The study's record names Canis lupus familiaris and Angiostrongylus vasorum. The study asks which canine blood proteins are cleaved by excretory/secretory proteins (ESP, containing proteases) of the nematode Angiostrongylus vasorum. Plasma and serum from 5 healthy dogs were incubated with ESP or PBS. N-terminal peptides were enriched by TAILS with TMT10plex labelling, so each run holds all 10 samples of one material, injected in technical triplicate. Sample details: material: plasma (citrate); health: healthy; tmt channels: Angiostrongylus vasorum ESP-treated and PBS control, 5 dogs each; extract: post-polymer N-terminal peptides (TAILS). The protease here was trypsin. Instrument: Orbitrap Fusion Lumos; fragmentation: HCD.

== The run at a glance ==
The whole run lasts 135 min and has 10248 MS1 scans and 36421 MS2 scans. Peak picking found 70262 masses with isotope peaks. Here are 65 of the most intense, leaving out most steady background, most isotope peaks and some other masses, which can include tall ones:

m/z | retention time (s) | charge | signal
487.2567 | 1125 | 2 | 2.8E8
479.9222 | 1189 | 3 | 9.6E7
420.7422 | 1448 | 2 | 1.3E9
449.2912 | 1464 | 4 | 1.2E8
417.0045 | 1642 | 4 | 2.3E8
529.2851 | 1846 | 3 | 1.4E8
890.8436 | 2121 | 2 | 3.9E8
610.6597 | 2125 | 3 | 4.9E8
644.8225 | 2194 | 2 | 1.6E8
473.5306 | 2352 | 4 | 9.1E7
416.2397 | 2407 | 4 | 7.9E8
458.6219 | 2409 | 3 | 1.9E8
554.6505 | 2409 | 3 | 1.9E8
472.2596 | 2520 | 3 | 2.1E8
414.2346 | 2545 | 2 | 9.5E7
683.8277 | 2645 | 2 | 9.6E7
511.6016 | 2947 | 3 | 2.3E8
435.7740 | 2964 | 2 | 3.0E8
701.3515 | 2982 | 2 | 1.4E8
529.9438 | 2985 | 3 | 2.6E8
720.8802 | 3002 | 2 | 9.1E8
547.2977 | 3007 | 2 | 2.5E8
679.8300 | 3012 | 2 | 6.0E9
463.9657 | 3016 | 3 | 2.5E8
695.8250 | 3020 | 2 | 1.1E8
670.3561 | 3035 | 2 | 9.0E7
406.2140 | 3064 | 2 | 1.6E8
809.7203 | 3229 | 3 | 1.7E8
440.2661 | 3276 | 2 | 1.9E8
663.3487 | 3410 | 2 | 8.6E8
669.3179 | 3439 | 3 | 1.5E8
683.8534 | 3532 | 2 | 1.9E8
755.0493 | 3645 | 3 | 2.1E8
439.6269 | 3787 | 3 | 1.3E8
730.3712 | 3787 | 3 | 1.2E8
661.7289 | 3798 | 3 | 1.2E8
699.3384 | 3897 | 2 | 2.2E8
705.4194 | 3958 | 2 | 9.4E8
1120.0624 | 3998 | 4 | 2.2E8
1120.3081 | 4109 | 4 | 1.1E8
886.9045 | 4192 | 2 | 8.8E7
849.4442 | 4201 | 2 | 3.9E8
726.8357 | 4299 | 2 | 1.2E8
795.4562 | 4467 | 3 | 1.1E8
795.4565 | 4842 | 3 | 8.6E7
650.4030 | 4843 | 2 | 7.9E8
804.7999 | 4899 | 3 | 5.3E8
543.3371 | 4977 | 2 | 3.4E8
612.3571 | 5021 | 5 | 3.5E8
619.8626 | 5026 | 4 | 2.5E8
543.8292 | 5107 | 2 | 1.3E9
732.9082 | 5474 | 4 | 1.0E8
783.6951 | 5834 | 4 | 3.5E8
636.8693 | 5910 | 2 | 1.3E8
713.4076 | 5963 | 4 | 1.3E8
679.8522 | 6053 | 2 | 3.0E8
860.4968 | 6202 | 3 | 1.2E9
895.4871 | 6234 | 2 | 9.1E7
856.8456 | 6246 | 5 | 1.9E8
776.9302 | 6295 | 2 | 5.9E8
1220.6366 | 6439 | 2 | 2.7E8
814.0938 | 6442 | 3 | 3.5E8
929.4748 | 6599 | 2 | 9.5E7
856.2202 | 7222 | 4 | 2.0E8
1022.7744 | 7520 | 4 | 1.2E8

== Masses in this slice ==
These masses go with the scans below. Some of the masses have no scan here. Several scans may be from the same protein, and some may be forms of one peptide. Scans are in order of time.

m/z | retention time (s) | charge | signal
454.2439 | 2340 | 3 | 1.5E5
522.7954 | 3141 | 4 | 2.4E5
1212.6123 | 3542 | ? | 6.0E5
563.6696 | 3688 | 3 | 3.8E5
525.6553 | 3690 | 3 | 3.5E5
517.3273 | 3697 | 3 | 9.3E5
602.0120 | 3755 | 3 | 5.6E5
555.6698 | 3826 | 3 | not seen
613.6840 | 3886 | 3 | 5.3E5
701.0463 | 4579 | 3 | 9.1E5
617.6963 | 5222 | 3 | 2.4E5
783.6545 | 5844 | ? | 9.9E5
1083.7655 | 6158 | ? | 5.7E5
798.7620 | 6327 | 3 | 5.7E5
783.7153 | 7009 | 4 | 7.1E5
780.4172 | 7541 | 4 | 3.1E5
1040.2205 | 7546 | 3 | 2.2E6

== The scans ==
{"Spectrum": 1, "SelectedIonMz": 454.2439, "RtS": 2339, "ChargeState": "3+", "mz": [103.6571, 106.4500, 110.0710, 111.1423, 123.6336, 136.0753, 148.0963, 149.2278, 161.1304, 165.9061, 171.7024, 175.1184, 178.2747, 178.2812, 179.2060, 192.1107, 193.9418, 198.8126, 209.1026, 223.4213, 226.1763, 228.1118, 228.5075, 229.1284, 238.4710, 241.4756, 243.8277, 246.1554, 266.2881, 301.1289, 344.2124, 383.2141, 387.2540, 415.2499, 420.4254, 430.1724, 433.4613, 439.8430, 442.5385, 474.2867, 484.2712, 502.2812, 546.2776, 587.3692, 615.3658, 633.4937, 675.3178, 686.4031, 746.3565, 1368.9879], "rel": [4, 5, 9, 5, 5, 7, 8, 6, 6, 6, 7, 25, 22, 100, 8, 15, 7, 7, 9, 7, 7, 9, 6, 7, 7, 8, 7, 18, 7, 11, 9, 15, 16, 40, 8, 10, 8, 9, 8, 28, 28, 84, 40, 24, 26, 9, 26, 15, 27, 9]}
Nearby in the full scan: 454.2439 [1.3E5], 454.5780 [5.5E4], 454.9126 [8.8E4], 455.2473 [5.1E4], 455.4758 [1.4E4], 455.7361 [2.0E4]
Call: [TMT6plex]-GGASLAEYHAR - 0.99
Source protein: Apolipoprotein A-I (APOA1, P02648, Canis lupus)
What each peak is:
imm(H)	110.0710
imm(Y)	136.0753
y1	175.1184
y3 2+	192.1107
int(HA)	209.1026
y2-NH3	229.1284
y2	246.1554
int(YH)	301.1289
b2	344.2124
y3	383.2141
a3	387.2540
b3	415.2499
int(EYH)	430.1724
a4	474.2867
b4-H2O	484.2712
b4	502.2812
y4	546.2776
a5	587.3692
b5	615.3658
y5	675.3178
b6	686.4031
y6	746.3565

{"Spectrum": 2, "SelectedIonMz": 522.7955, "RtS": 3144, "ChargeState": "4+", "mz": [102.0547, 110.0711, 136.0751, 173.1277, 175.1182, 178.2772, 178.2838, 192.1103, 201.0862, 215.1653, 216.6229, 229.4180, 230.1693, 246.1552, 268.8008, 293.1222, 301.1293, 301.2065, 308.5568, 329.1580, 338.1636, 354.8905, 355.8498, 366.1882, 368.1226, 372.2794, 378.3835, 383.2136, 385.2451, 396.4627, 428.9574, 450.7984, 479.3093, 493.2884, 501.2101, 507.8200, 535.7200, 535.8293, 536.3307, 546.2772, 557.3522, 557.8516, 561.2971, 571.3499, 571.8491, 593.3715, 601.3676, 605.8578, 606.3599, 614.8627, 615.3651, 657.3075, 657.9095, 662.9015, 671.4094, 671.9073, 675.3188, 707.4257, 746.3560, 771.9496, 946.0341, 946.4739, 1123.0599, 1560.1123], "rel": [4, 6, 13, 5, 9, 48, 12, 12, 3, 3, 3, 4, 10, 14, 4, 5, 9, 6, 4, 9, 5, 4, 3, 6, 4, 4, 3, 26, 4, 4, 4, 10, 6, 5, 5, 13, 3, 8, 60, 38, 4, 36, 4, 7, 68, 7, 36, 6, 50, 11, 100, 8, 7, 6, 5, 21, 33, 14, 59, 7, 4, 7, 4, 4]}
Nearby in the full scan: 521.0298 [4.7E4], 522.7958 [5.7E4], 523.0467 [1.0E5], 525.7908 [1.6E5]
Relative to scan 1, the neutral mass is about 727.44 Da heavier. Recurring here: that scan's y1, y2, y3, y3 2+, y4, y5 and y6.
Call: [TMT6plex]-ALK[TMT6plex]EGGGASLAEYHAR - 0.99
Source protein: Apolipoprotein A-I (APOA1, P02648, Canis lupus)
What each peak is:
imm(E)	102.0547
imm(H)	110.0711
imm(Y)	136.0751
y1	175.1182
y3 2+	192.1103
int(AE)	201.0862
whole tag	230.1693
y2	246.1552
int(YH)	301.1293
b1	301.2065
y5-H2O 2+	329.1580
y5 2+	338.1636
y3-NH3	366.1882
y3	383.2136
b4 2+	450.7984
b5 2+	479.3093
int(AEYH)	501.2101
b6 2+	507.8200
b7 2+	536.3307
y4	546.2772
b8 2+	571.8491
b9-H2O 2+	606.3599
b9 2+	615.3651
y5-H2O	657.3075
b10-H2O 2+	662.9015
b10 2+	671.9073
y5	675.3188
b11 2+	707.4257
y6	746.3560
b12 2+	771.9496
y8	946.4739

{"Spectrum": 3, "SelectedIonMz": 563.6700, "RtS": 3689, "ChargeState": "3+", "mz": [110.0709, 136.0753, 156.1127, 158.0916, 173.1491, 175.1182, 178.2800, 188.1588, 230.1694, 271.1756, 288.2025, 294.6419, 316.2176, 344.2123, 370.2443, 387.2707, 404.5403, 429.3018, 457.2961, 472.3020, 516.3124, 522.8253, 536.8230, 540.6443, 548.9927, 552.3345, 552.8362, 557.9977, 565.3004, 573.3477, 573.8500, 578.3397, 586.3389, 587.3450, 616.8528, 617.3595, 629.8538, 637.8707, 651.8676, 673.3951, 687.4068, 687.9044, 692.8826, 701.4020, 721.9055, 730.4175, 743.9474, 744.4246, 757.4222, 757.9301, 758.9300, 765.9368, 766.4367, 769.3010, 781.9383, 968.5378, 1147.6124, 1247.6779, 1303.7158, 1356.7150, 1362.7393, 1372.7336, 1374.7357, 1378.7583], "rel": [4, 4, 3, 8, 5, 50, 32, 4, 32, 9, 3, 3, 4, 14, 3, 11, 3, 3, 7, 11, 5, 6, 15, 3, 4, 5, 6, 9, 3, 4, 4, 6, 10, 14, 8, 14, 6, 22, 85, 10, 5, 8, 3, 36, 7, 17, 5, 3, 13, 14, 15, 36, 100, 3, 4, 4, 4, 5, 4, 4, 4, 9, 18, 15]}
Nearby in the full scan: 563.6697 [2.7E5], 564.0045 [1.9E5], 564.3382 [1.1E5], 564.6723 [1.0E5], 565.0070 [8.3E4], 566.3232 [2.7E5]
Call: [TMT6plex]-NLEK[TMT6plex]ETEVLR - 0.99
Source protein: Apolipoprotein A-I (APOA1, P02648, Canis lupus)
What each peak is:
y1-NH3	158.0916
y1	175.1182
whole tag	230.1694
y2-NH3	271.1756
y2	288.2025
a1	316.2176
b1	344.2123
y3-NH3	370.2443
y3	387.2707
a2	429.3018
b2	457.2961
b4 2+	472.3020
y4	516.3124
b5 2+	536.8230
y7 2+	552.3345
y7 2+ M+1	552.8362
precursor-NH3 3+	557.9977
b6-H2O 2+	578.3397
b3	586.3389
b6 2+	587.3450
y8 2+	616.8528
y5	617.3595
b7 2+	651.8676
y9 2+	673.3951
b8-NH3 2+	692.8826
b8 2+	701.4020

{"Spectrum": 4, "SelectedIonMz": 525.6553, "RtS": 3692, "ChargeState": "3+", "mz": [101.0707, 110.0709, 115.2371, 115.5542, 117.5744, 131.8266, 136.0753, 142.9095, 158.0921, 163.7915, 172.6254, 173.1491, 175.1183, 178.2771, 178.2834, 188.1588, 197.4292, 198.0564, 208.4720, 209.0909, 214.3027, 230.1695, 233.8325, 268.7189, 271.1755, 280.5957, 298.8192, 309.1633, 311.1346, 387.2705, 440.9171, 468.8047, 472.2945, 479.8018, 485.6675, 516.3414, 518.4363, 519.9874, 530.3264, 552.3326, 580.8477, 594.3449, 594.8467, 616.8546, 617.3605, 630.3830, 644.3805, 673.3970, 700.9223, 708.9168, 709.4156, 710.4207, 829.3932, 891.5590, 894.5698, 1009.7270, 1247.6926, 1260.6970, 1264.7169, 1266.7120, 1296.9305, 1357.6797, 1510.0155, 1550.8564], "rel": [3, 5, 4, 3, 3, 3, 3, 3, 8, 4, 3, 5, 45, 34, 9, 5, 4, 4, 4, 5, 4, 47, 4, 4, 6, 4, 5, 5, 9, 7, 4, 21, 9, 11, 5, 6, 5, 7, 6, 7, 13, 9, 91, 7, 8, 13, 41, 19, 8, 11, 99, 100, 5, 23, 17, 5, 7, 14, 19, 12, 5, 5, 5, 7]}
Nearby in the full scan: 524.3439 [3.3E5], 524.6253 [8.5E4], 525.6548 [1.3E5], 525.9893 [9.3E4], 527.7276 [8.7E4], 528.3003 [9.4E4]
Relative to scan 3, the neutral mass is about 114.04 Da lighter. The two peak together, so the shorter may have broken off the longer in the ion source. Recurring here: that scan's y1, y3, y5, y7 2+ and y8 2+. Moved by the same mass, divided by the ion's charge: scan 3's b3 to 472.2945 (b2 here), b5 2+ to 479.8018 (b4 2+ here), b6 2+ to 530.3264 (b5 2+ here), b7 2+ to 594.8467 (b6 2+ here), b8 2+ to 644.3805 (b7 2+ here).
Call: [TMT6plex]-LEK[TMT6plex]ETEVLR - 0.99
Source protein: Apolipoprotein A-I (APOA1, P02648, Canis lupus)
What each peak is:
y1-NH3	158.0921
y1	175.1183
whole tag	230.1695
y2-NH3	271.1755
y3	387.2705
b2	472.2945
b4 2+	479.8018
b5 2+	530.3264
y7 2+	552.3326
b6 2+	594.8467
y8 2+	616.8546
y5	617.3605
b7 2+	644.3805
b8 2+	700.9223

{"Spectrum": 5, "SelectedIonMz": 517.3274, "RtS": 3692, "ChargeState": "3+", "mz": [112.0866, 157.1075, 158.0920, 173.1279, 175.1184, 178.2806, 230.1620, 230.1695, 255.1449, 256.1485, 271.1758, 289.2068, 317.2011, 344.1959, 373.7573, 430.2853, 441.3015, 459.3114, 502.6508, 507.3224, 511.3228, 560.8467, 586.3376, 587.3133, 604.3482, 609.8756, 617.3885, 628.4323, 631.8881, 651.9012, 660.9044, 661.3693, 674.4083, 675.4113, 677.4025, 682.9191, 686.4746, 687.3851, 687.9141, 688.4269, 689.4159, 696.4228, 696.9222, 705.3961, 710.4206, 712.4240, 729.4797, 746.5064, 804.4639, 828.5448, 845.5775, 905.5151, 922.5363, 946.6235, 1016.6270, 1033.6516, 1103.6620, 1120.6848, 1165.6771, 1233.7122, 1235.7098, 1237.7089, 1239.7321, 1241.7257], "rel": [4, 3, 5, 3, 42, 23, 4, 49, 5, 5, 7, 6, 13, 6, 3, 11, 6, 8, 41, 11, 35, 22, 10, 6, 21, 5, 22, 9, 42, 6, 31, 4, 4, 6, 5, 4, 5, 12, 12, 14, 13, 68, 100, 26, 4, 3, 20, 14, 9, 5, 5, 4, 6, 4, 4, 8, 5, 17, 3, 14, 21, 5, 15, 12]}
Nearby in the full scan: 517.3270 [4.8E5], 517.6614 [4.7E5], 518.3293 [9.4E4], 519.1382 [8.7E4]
Call: [TMT6plex]-SLSSTVTK[TMT6plex]LR - 0.99
Source protein: Apolipoprotein A-I (APOA1, P02648, Canis lupus)
What each peak is:
imm(R-NH3)	112.0866
y1-H2O	157.1075
y1-NH3	158.0920
y1	175.1184
whole tag	230.1695
y2-NH3	271.1758
a1	289.2068
b1	317.2011
y4 2+	373.7573
b2	430.2853
int(TK[TMT6plex]-H2O)	441.3015
int(TK[TMT6plex])	459.3114
precursor-H2O 3+	511.3228
y8 2+	560.8467
b4-H2O	586.3376
b4	604.3482
y9 2+	617.3885
y3-NH3	628.4323
b8 2+	631.8881
a5	677.4025
b5-H2O	687.3851
b9 2+	688.4269
b5	705.3961
y4-NH3	729.4797
y4	746.5064
b6	804.4639
y5-NH3	828.5448
y5	845.5775
b7	905.5151
y6	946.6235
y7-NH3	1016.6270
y7	1033.6516
y8-NH3	1103.6620
y8	1120.6848

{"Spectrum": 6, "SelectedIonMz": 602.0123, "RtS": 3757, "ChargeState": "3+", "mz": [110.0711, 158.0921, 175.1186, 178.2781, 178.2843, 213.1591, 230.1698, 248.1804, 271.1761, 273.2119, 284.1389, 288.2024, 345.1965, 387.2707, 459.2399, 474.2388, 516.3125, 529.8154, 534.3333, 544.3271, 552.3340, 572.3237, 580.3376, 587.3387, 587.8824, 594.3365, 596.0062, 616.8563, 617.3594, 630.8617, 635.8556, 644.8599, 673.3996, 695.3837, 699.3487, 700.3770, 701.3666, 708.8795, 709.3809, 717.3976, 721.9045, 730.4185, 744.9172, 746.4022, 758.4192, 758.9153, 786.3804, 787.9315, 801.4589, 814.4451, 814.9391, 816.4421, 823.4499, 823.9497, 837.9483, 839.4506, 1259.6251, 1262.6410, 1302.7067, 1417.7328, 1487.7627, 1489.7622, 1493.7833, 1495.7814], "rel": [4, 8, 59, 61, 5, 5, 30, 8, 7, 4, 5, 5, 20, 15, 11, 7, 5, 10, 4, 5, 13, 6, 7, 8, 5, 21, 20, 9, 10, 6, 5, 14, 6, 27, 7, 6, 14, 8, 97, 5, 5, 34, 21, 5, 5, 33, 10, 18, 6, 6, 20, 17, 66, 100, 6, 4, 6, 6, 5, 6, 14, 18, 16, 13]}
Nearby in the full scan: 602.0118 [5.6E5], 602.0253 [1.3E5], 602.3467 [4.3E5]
Against scan 3, this peptide measures about 115.03 Da heavier. The peaks in common include scan 3's y1, y2, y3, y4, y5, y7 2+, y8 2+ and y9 2+. Shifted by that mass, divided by the ion's charge: that scan's b1 to 459.2399 (b2 here), b2 to 572.3237 (b3 here), b3 to 701.3666 (b4 here), b4 2+ to 529.8154 (b5 2+ here), b5 2+ to 594.3365 (b6 2+ here).
Call: [TMT6plex]-DNLEK[TMT6plex]ETEVLR - 0.99
Source protein: Apolipoprotein A-I (APOA1, P02648, Canis lupus)
What each peak is:
y1-NH3	158.0921
y1	175.1186
int(VL)	213.1591
whole tag	230.1698
y2-NH3	271.1761
y2	288.2024
b1	345.1965
y3	387.2707
b2	459.2399
y4	516.3125
b5 2+	529.8154
a3	544.3271
y7 2+	552.3340
b3	572.3237
b6 2+	594.3365
precursor-H2O 3+	596.0062
y8 2+	616.8563
y5	617.3594
b7-H2O 2+	635.8556
b7 2+	644.8599
y9 2+	673.3996
b8-H2O 2+	700.3770
b4	701.3666
b8 2+	709.3809
int(EK[TMT6plex]ET)	717.3976
y10-NH3 2+	721.9045
y10 2+	730.4185
y6	746.4022
b9 2+	758.9153

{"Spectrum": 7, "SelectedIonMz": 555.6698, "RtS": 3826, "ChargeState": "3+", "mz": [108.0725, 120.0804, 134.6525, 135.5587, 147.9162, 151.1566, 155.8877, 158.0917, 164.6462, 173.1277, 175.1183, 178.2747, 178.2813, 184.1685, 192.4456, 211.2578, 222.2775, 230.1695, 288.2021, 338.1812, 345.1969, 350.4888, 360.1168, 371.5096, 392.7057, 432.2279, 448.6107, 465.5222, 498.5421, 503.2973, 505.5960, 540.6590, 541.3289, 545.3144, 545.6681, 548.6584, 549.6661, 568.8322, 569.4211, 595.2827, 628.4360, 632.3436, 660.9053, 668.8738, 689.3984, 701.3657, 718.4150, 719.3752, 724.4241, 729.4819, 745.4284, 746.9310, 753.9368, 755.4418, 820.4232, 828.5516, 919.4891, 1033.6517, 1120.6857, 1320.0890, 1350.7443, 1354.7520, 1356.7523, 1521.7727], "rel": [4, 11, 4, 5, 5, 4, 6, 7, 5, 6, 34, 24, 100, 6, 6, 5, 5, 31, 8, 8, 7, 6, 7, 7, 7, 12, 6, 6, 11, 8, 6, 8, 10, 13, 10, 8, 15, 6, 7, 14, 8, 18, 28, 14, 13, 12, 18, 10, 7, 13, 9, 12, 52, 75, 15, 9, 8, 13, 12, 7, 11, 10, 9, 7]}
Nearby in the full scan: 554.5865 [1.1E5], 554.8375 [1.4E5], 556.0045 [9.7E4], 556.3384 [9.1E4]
Against scan 5, the neutral mass is about 115.03 Da heavier. Recurring here: that scan's y1, y7 and y8. Shifted by that mass: that scan's b1 to 432.2279 (b2 here), b2 to 545.3144 (b3 here), b4 to 719.3752 (b5 here), b5 to 820.4232 (b6 here), b6 to 919.4891 (b7 here).
Call: [TMT6plex]-DSLSSTVTK[TMT6plex]LR - 0.99
Source protein: Apolipoprotein A-I (APOA1, P02648, Canis lupus)
What each peak is:
y1-NH3	158.0917
y1	175.1183
whole tag	230.1695
y2	288.2021
b1	345.1969
b2	432.2279
b3	545.3144
precursor-H2O 3+	549.6661
y3-NH3	628.4360
b4	632.3436
y10 2+	660.9053
b9 2+	689.3984
b5-H2O	701.3657
b5	719.3752
y4-NH3	729.4819
b6	820.4232
y5-NH3	828.5516
b7	919.4891
y7	1033.6517
y8	1120.6857

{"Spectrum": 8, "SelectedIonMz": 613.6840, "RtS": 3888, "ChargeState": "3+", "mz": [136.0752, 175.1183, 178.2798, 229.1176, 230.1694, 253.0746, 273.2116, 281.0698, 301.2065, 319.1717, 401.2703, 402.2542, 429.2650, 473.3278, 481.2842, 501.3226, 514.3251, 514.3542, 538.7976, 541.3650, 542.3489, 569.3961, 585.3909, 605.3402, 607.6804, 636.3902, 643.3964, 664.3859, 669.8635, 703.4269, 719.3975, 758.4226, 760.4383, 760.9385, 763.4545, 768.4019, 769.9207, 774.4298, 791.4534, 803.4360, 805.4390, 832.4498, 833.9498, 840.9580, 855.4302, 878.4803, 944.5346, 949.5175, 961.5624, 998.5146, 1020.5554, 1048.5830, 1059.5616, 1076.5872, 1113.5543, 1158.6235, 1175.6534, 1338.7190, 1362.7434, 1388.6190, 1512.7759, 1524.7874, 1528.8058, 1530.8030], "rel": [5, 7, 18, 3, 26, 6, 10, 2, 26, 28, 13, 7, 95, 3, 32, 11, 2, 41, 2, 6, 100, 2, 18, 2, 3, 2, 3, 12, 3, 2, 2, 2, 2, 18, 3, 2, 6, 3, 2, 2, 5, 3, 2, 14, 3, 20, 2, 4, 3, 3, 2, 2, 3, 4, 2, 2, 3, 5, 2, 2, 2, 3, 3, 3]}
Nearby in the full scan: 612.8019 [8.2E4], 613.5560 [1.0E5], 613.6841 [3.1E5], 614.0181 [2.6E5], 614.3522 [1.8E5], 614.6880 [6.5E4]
Call: [TMT6plex]-ATVYVDAVK[TMT6plex]DSGR - 0.99
Source protein: Apolipoprotein A-I (APOA1, P02648, Canis lupus)
What each peak is:
imm(Y)	136.0752
y1	175.1183
whole tag	230.1694
a1	273.2116
b1	301.2065
y3	319.1717
b2	402.2542
a3	473.3278
y7 2+	481.2842
b3	501.3226
y8 2+	538.7976
precursor-H2O 3+	607.6804
a4	636.3902
int(DAVK[TMT6plex])	643.3964
b4	664.3859
y10 2+	669.8635
b9 2+	703.4269
y11 2+	719.3975
b10 2+	760.9385
b5	763.4545
y12 2+	769.9207
y5-NH3	774.4298
y5	791.4534
b6	878.4803
y7-NH3	944.5346
b7	949.5175
y7	961.5624
b8	1048.5830
y8-NH3	1059.5616
y8	1076.5872
y9-NH3	1158.6235
y9	1175.6534
y10	1338.7190

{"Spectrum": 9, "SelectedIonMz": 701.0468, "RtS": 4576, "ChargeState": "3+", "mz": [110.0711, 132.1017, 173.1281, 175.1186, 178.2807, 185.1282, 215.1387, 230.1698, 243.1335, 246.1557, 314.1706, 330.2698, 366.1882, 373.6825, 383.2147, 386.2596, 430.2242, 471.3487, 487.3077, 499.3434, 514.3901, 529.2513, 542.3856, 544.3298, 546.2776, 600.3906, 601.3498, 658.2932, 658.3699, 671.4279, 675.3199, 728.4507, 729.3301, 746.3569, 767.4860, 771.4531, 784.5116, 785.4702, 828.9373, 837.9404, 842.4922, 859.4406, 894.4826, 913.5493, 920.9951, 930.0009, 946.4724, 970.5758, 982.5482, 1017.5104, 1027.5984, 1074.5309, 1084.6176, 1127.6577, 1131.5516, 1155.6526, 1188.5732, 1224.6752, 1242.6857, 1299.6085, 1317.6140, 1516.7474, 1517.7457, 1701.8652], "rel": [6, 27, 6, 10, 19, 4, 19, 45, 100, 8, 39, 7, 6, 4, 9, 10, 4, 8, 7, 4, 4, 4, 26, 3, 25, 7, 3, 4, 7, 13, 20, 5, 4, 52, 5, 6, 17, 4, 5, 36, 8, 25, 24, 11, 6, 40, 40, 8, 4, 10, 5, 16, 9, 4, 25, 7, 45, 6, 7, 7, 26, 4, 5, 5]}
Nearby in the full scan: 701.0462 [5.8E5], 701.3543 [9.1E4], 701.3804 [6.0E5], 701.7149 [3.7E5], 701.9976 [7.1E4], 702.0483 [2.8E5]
Compared with scan 2, the neutral mass is about 12.97 Da heavier. The peaks in common include scan 2's y1, y2, y3, y4, y5, y6 and y8. Moved by the same mass: scan 2's b1 to 314.1706 (b3 here).
Call: LEALK[TMT6plex]EGGGASLAEYHAR - 0.99
Source protein: Apolipoprotein A-I (APOA1, P02648, Canis lupus)
What each peak is:
imm(H)	110.0711
y1	175.1186
int(AL)	185.1282
a2	215.1387
whole tag	230.1698
b2	243.1335
y2	246.1557
b3	314.1706
y3-NH3	366.1882
y6 2+	373.6825
y3	383.2147
y7 2+	430.2242
int(LK[TMT6plex])	471.3487
int(K[TMT6plex]E)	487.3077
y4-NH3	529.2513
int(ALK[TMT6plex])	542.3856
int(K[TMT6plex]EG)	544.3298
y4	546.2776
int(LK[TMT6plex]E)	600.3906
int(K[TMT6plex]EGG)	601.3498
y5-NH3	658.2932
int(EALK[TMT6plex])	671.4279
y5	675.3199
y6-NH3	729.3301
y6	746.3569
b5-NH3	767.4860
b5	784.5116
y14-H2O 2+	828.9373
y14 2+	837.9404
y7	859.4406
y15 2+	894.4826
b6	913.5493
y16-H2O 2+	920.9951
y16 2+	930.0009
y8	946.4724
b7	970.5758
y9	1017.5104
b8	1027.5984
y10	1074.5309
b9	1084.6176
a10	1127.6577
y11	1131.5516
b10	1155.6526
y12	1188.5732
b11-H2O	1224.6752
b11	1242.6857
y13-H2O	1299.6085
y13	1317.6140

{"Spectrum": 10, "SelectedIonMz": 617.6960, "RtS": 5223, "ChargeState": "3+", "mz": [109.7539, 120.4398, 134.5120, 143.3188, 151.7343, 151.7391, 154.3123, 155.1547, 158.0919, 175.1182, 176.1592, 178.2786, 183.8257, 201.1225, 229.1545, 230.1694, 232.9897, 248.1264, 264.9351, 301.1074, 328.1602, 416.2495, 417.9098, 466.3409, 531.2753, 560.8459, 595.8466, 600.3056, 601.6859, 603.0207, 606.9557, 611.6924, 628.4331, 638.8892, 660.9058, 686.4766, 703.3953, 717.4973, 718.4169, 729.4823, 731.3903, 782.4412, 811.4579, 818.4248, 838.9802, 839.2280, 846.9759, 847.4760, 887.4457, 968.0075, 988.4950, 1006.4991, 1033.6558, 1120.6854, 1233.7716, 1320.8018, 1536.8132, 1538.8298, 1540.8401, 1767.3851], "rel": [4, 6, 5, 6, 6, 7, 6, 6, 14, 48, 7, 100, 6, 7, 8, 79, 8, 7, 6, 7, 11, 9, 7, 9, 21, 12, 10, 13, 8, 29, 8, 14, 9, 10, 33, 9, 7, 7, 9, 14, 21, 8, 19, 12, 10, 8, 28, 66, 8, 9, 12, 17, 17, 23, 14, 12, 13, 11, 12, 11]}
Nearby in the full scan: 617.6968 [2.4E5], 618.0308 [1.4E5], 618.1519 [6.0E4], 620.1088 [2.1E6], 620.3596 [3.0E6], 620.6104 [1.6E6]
Relative to scan 7, this peptide measures about 186.08 Da heavier. Shared peaks include that scan's y1, y7, y8 and y10 2+. Moved by the same mass, divided by the ion's charge: scan 7's b1 to 531.2753 (b2 here), b3 to 731.3903 (b4 here), b4 to 818.4248 (b5 here), b6 to 1006.4991 (b7 here), b9 2+ to 782.4412 (b10 2+ here).
Call: [TMT6plex]-WDSLSSTVTK[TMT6plex]LR - 0.99
Source protein: Apolipoprotein A-I (APOA1, P02648, Canis lupus)
What each peak is:
y1-NH3	158.0919
y1	175.1182
whole tag	230.1694
b1	416.2495
b2	531.2753
y8 2+	560.8459
precursor-H2O 3+	611.6924
y3-NH3	628.4331
y10 2+	660.9058
a4	703.3953
y11 2+	718.4169
y4-NH3	729.4823
b4	731.3903
b10 2+	782.4412
b5	818.4248
b11 2+	838.9802
b6-H2O	887.4457
b7-H2O	988.4950
b7	1006.4991
y7	1033.6558
y8	1120.6854
y9	1233.7716
y10	1320.8018

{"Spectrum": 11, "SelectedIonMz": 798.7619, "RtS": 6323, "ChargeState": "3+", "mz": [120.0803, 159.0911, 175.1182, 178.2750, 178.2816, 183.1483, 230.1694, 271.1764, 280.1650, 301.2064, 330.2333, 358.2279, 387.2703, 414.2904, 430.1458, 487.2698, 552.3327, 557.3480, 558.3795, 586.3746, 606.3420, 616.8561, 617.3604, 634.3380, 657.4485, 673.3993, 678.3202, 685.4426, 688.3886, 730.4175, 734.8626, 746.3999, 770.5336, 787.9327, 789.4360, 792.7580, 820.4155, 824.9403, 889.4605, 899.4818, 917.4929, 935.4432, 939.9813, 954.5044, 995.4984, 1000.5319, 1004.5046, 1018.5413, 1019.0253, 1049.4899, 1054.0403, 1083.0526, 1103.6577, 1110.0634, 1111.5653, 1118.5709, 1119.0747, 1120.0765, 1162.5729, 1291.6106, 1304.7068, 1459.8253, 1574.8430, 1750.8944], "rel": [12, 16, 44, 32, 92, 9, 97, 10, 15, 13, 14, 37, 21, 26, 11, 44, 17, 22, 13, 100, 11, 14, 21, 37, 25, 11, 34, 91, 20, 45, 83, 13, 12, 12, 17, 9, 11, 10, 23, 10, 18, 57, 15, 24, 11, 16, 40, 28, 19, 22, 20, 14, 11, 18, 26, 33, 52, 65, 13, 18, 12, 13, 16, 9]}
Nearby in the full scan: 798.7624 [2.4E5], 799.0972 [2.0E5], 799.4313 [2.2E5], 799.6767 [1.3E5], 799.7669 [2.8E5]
Compared with scan 6, the neutral mass is about 590.25 Da heavier. The peaks in common include scan 6's y1, y3, y5, y6, y7 2+, y8 2+, y9 2+ and y10 2+. Moved by the same mass, divided by the ion's charge: scan 6's b1 to 935.4432 (b5 here), b2 to 1049.4899 (b6 here), b3 to 1162.5729 (b7 here), b4 to 1291.6106 (b8 here), b5 2+ to 824.9403 (b9 2+ here).
Call: [TMT6plex]-QEFWDNLEK[TMT6plex]ETEVLR - 0.99
Source protein: Apolipoprotein A-I (APOA1, P02648, Canis lupus)
What each peak is:
imm(F)	120.0803
imm(W)	159.0911
y1	175.1182
whole tag	230.1694
y2-NH3	271.1764
a1	330.2333
b1	358.2279
y3	387.2703
b2	487.2698
y7 2+	552.3327
a3	606.3420
y8 2+	616.8561
y5	617.3604
b3	634.3380
y9 2+	673.3993
y10 2+	730.4175
y6	746.3999
y11 2+	787.9327
precursor-H2O 3+	792.7580
b4	820.4155
b9 2+	824.9403
b10 2+	889.4605
b5	935.4432
b11 2+	939.9813
y13 2+	954.5044
b12-H2O 2+	995.4984
b12 2+	1004.5046
y14 2+	1019.0253
b6	1049.4899
b13 2+	1054.0403
y7	1103.6577
b7	1162.5729
b8	1291.6106
y10	1459.8253
y11	1574.8430

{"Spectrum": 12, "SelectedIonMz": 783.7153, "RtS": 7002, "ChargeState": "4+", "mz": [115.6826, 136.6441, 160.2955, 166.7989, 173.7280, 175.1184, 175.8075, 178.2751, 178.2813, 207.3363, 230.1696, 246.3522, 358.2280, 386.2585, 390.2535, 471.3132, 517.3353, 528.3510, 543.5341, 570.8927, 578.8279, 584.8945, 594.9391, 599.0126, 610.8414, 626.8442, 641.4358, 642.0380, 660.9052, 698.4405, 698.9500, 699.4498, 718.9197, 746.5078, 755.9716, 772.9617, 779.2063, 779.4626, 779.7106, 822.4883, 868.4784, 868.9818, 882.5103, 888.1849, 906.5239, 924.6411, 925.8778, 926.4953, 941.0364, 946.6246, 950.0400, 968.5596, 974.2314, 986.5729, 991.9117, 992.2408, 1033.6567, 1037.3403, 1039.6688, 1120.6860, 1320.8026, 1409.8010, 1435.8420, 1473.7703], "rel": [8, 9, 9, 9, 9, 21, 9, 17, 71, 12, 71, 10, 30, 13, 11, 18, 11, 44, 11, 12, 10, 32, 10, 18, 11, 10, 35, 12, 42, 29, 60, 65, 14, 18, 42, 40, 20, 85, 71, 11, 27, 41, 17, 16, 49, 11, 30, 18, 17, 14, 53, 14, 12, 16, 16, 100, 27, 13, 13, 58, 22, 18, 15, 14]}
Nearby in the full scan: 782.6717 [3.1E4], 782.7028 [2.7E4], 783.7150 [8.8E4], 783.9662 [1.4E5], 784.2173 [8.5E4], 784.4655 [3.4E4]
Compared with scan 10, the neutral mass is about 1280.77 Da heavier. Shared peaks include scan 10's y1, y7, y8, y10 and y10 2+.
Call: [TMT6plex]-QLNLK[TMT6plex]LLDNWDSLSSTVTK[TMT6plex]LR - 0.99
Source protein: Apolipoprotein A-I (APOA1, P02648, Canis lupus)
What each peak is:
y1	175.1184
whole tag	230.1696
b1	358.2280
b2	471.3132
y7 2+	517.3353
b5 2+	528.3510
b6 2+	584.8945
b7 2+	641.4358
y10 2+	660.9052
b4	698.4405
b8 2+	698.9500
b8 2+ M+1	699.4498
y4	746.5078
b9 2+	755.9716
precursor-H2O 4+	779.2063
precursor-NH3 4+	779.4626
precursor-NH3 4+ M+1	779.7106
y13 2+	868.4784
y13 2+ M+1	868.9818
b11 2+	906.5239
b12-H2O 2+	941.0364
y6	946.6246
b12 2+	950.0400
b20 3+	986.5729
y7	1033.6567
y8	1120.6860
y10	1320.8026
y11	1435.8420

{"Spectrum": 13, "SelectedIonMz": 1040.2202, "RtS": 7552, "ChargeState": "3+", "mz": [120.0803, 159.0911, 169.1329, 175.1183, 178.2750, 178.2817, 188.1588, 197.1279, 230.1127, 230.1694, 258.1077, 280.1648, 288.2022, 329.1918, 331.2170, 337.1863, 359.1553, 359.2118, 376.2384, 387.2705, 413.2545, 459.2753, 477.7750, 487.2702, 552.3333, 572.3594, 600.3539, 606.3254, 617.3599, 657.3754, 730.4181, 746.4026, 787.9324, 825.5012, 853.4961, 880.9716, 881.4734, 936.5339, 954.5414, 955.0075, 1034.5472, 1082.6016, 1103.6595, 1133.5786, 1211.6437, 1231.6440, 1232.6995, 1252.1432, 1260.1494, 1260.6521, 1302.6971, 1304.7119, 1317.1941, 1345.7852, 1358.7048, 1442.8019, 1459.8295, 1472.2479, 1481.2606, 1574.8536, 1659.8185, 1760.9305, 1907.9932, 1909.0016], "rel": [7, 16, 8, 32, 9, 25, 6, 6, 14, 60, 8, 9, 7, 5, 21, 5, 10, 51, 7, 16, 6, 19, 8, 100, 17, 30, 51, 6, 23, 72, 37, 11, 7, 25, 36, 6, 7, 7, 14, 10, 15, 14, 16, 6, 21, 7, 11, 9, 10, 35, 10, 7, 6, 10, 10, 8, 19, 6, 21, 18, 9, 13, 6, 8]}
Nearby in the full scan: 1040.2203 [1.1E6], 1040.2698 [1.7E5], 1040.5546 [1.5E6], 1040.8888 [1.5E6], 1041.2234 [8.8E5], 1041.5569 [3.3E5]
Compared with scan 11, this peptide measures about 724.37 Da heavier. Recurring here: scan 11's y5, y6, y7, y7 2+, y10, y10 2+, y11 and y11 2+. Moved by the same mass: scan 11's b1 to 1082.6016 (b8 here), b2 to 1211.6437 (b9 here), b3 to 1358.7048 (b10 here), b5 to 1659.8185 (b12 here).
Call: [TMT6plex]-EQIGPVTQEFWDNLEK[TMT6plex]ETEVLR - 0.99
Source protein: Apolipoprotein A-I (APOA1, P02648, Canis lupus)
What each peak is:
imm(F)	120.0803
imm(W)	159.0911
int(PV-CO)	169.1329
y1	175.1183
int(PV)	197.1279
int(TQ)	230.1127
whole tag	230.1694
int(QE)	258.1077
y2	288.2022
a1	331.2170
int(TQE)	359.1553
b1	359.2118
y3	387.2705
a2	459.2753
b2	487.2702
y7 2+	552.3333
a3	572.3594
b3	600.3539
y5	617.3599
b4	657.3754
y10 2+	730.4181
y6	746.4026
y11 2+	787.9324
a6	825.5012
b6	853.4961
y12 2+	880.9716
y12 2+ M+1	881.4734
b7-H2O	936.5339
b7	954.5414
precursor-NH3 3+	1034.5472
b8	1082.6016
y7	1103.6595
y16 2+	1133.5786
b9	1211.6437
y18 2+	1231.6440
y8	1232.6995
y19 2+	1260.1494
y9	1345.7852
b10	1358.7048
y10-NH3	1442.8019
y10	1459.8295
y11	1574.8536
b12	1659.8185
y12	1760.9305
y13	1907.9932
y13 M+1	1909.0016

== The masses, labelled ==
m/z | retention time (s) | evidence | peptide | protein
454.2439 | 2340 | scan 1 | [TMT6plex]-GGASLAEYHAR | APOA1
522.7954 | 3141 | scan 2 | [TMT6plex]-ALK[TMT6plex]EGGGASLAEYHAR | APOA1
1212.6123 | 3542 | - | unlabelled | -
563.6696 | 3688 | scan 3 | [TMT6plex]-NLEK[TMT6plex]ETEVLR | APOA1
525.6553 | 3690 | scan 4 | [TMT6plex]-LEK[TMT6plex]ETEVLR | APOA1
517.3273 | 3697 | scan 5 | [TMT6plex]-SLSSTVTK[TMT6plex]LR | APOA1
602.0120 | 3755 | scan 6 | [TMT6plex]-DNLEK[TMT6plex]ETEVLR | APOA1
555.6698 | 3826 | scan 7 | [TMT6plex]-DSLSSTVTK[TMT6plex]LR | APOA1
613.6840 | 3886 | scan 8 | [TMT6plex]-ATVYVDAVK[TMT6plex]DSGR | APOA1
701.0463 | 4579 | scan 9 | LEALK[TMT6plex]EGGGASLAEYHAR | APOA1
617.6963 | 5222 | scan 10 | [TMT6plex]-WDSLSSTVTK[TMT6plex]LR | APOA1
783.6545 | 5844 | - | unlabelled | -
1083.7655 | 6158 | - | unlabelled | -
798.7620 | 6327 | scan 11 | [TMT6plex]-QEFWDNLEK[TMT6plex]ETEVLR | APOA1
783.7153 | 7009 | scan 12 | [TMT6plex]-QLNLK[TMT6plex]LLDNWDSLSSTVTK[TMT6plex]LR | APOA1
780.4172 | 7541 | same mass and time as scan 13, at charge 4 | [TMT6plex]-EQIGPVTQEFWDNLEK[TMT6plex]ETEVLR | APOA1
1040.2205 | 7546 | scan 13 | [TMT6plex]-EQIGPVTQEFWDNLEK[TMT6plex]ETEVLR | APOA1

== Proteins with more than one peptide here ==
- Scans 1, 2, 3, 4, 5, 6, 7, 8, 9, 10, 11, 12 and 13: 13 peptides of Apolipoprotein A-I (APOA1, P02648, Canis lupus). These scans cover residues 38-50, 64-106 and 201-218 of its 266 residues.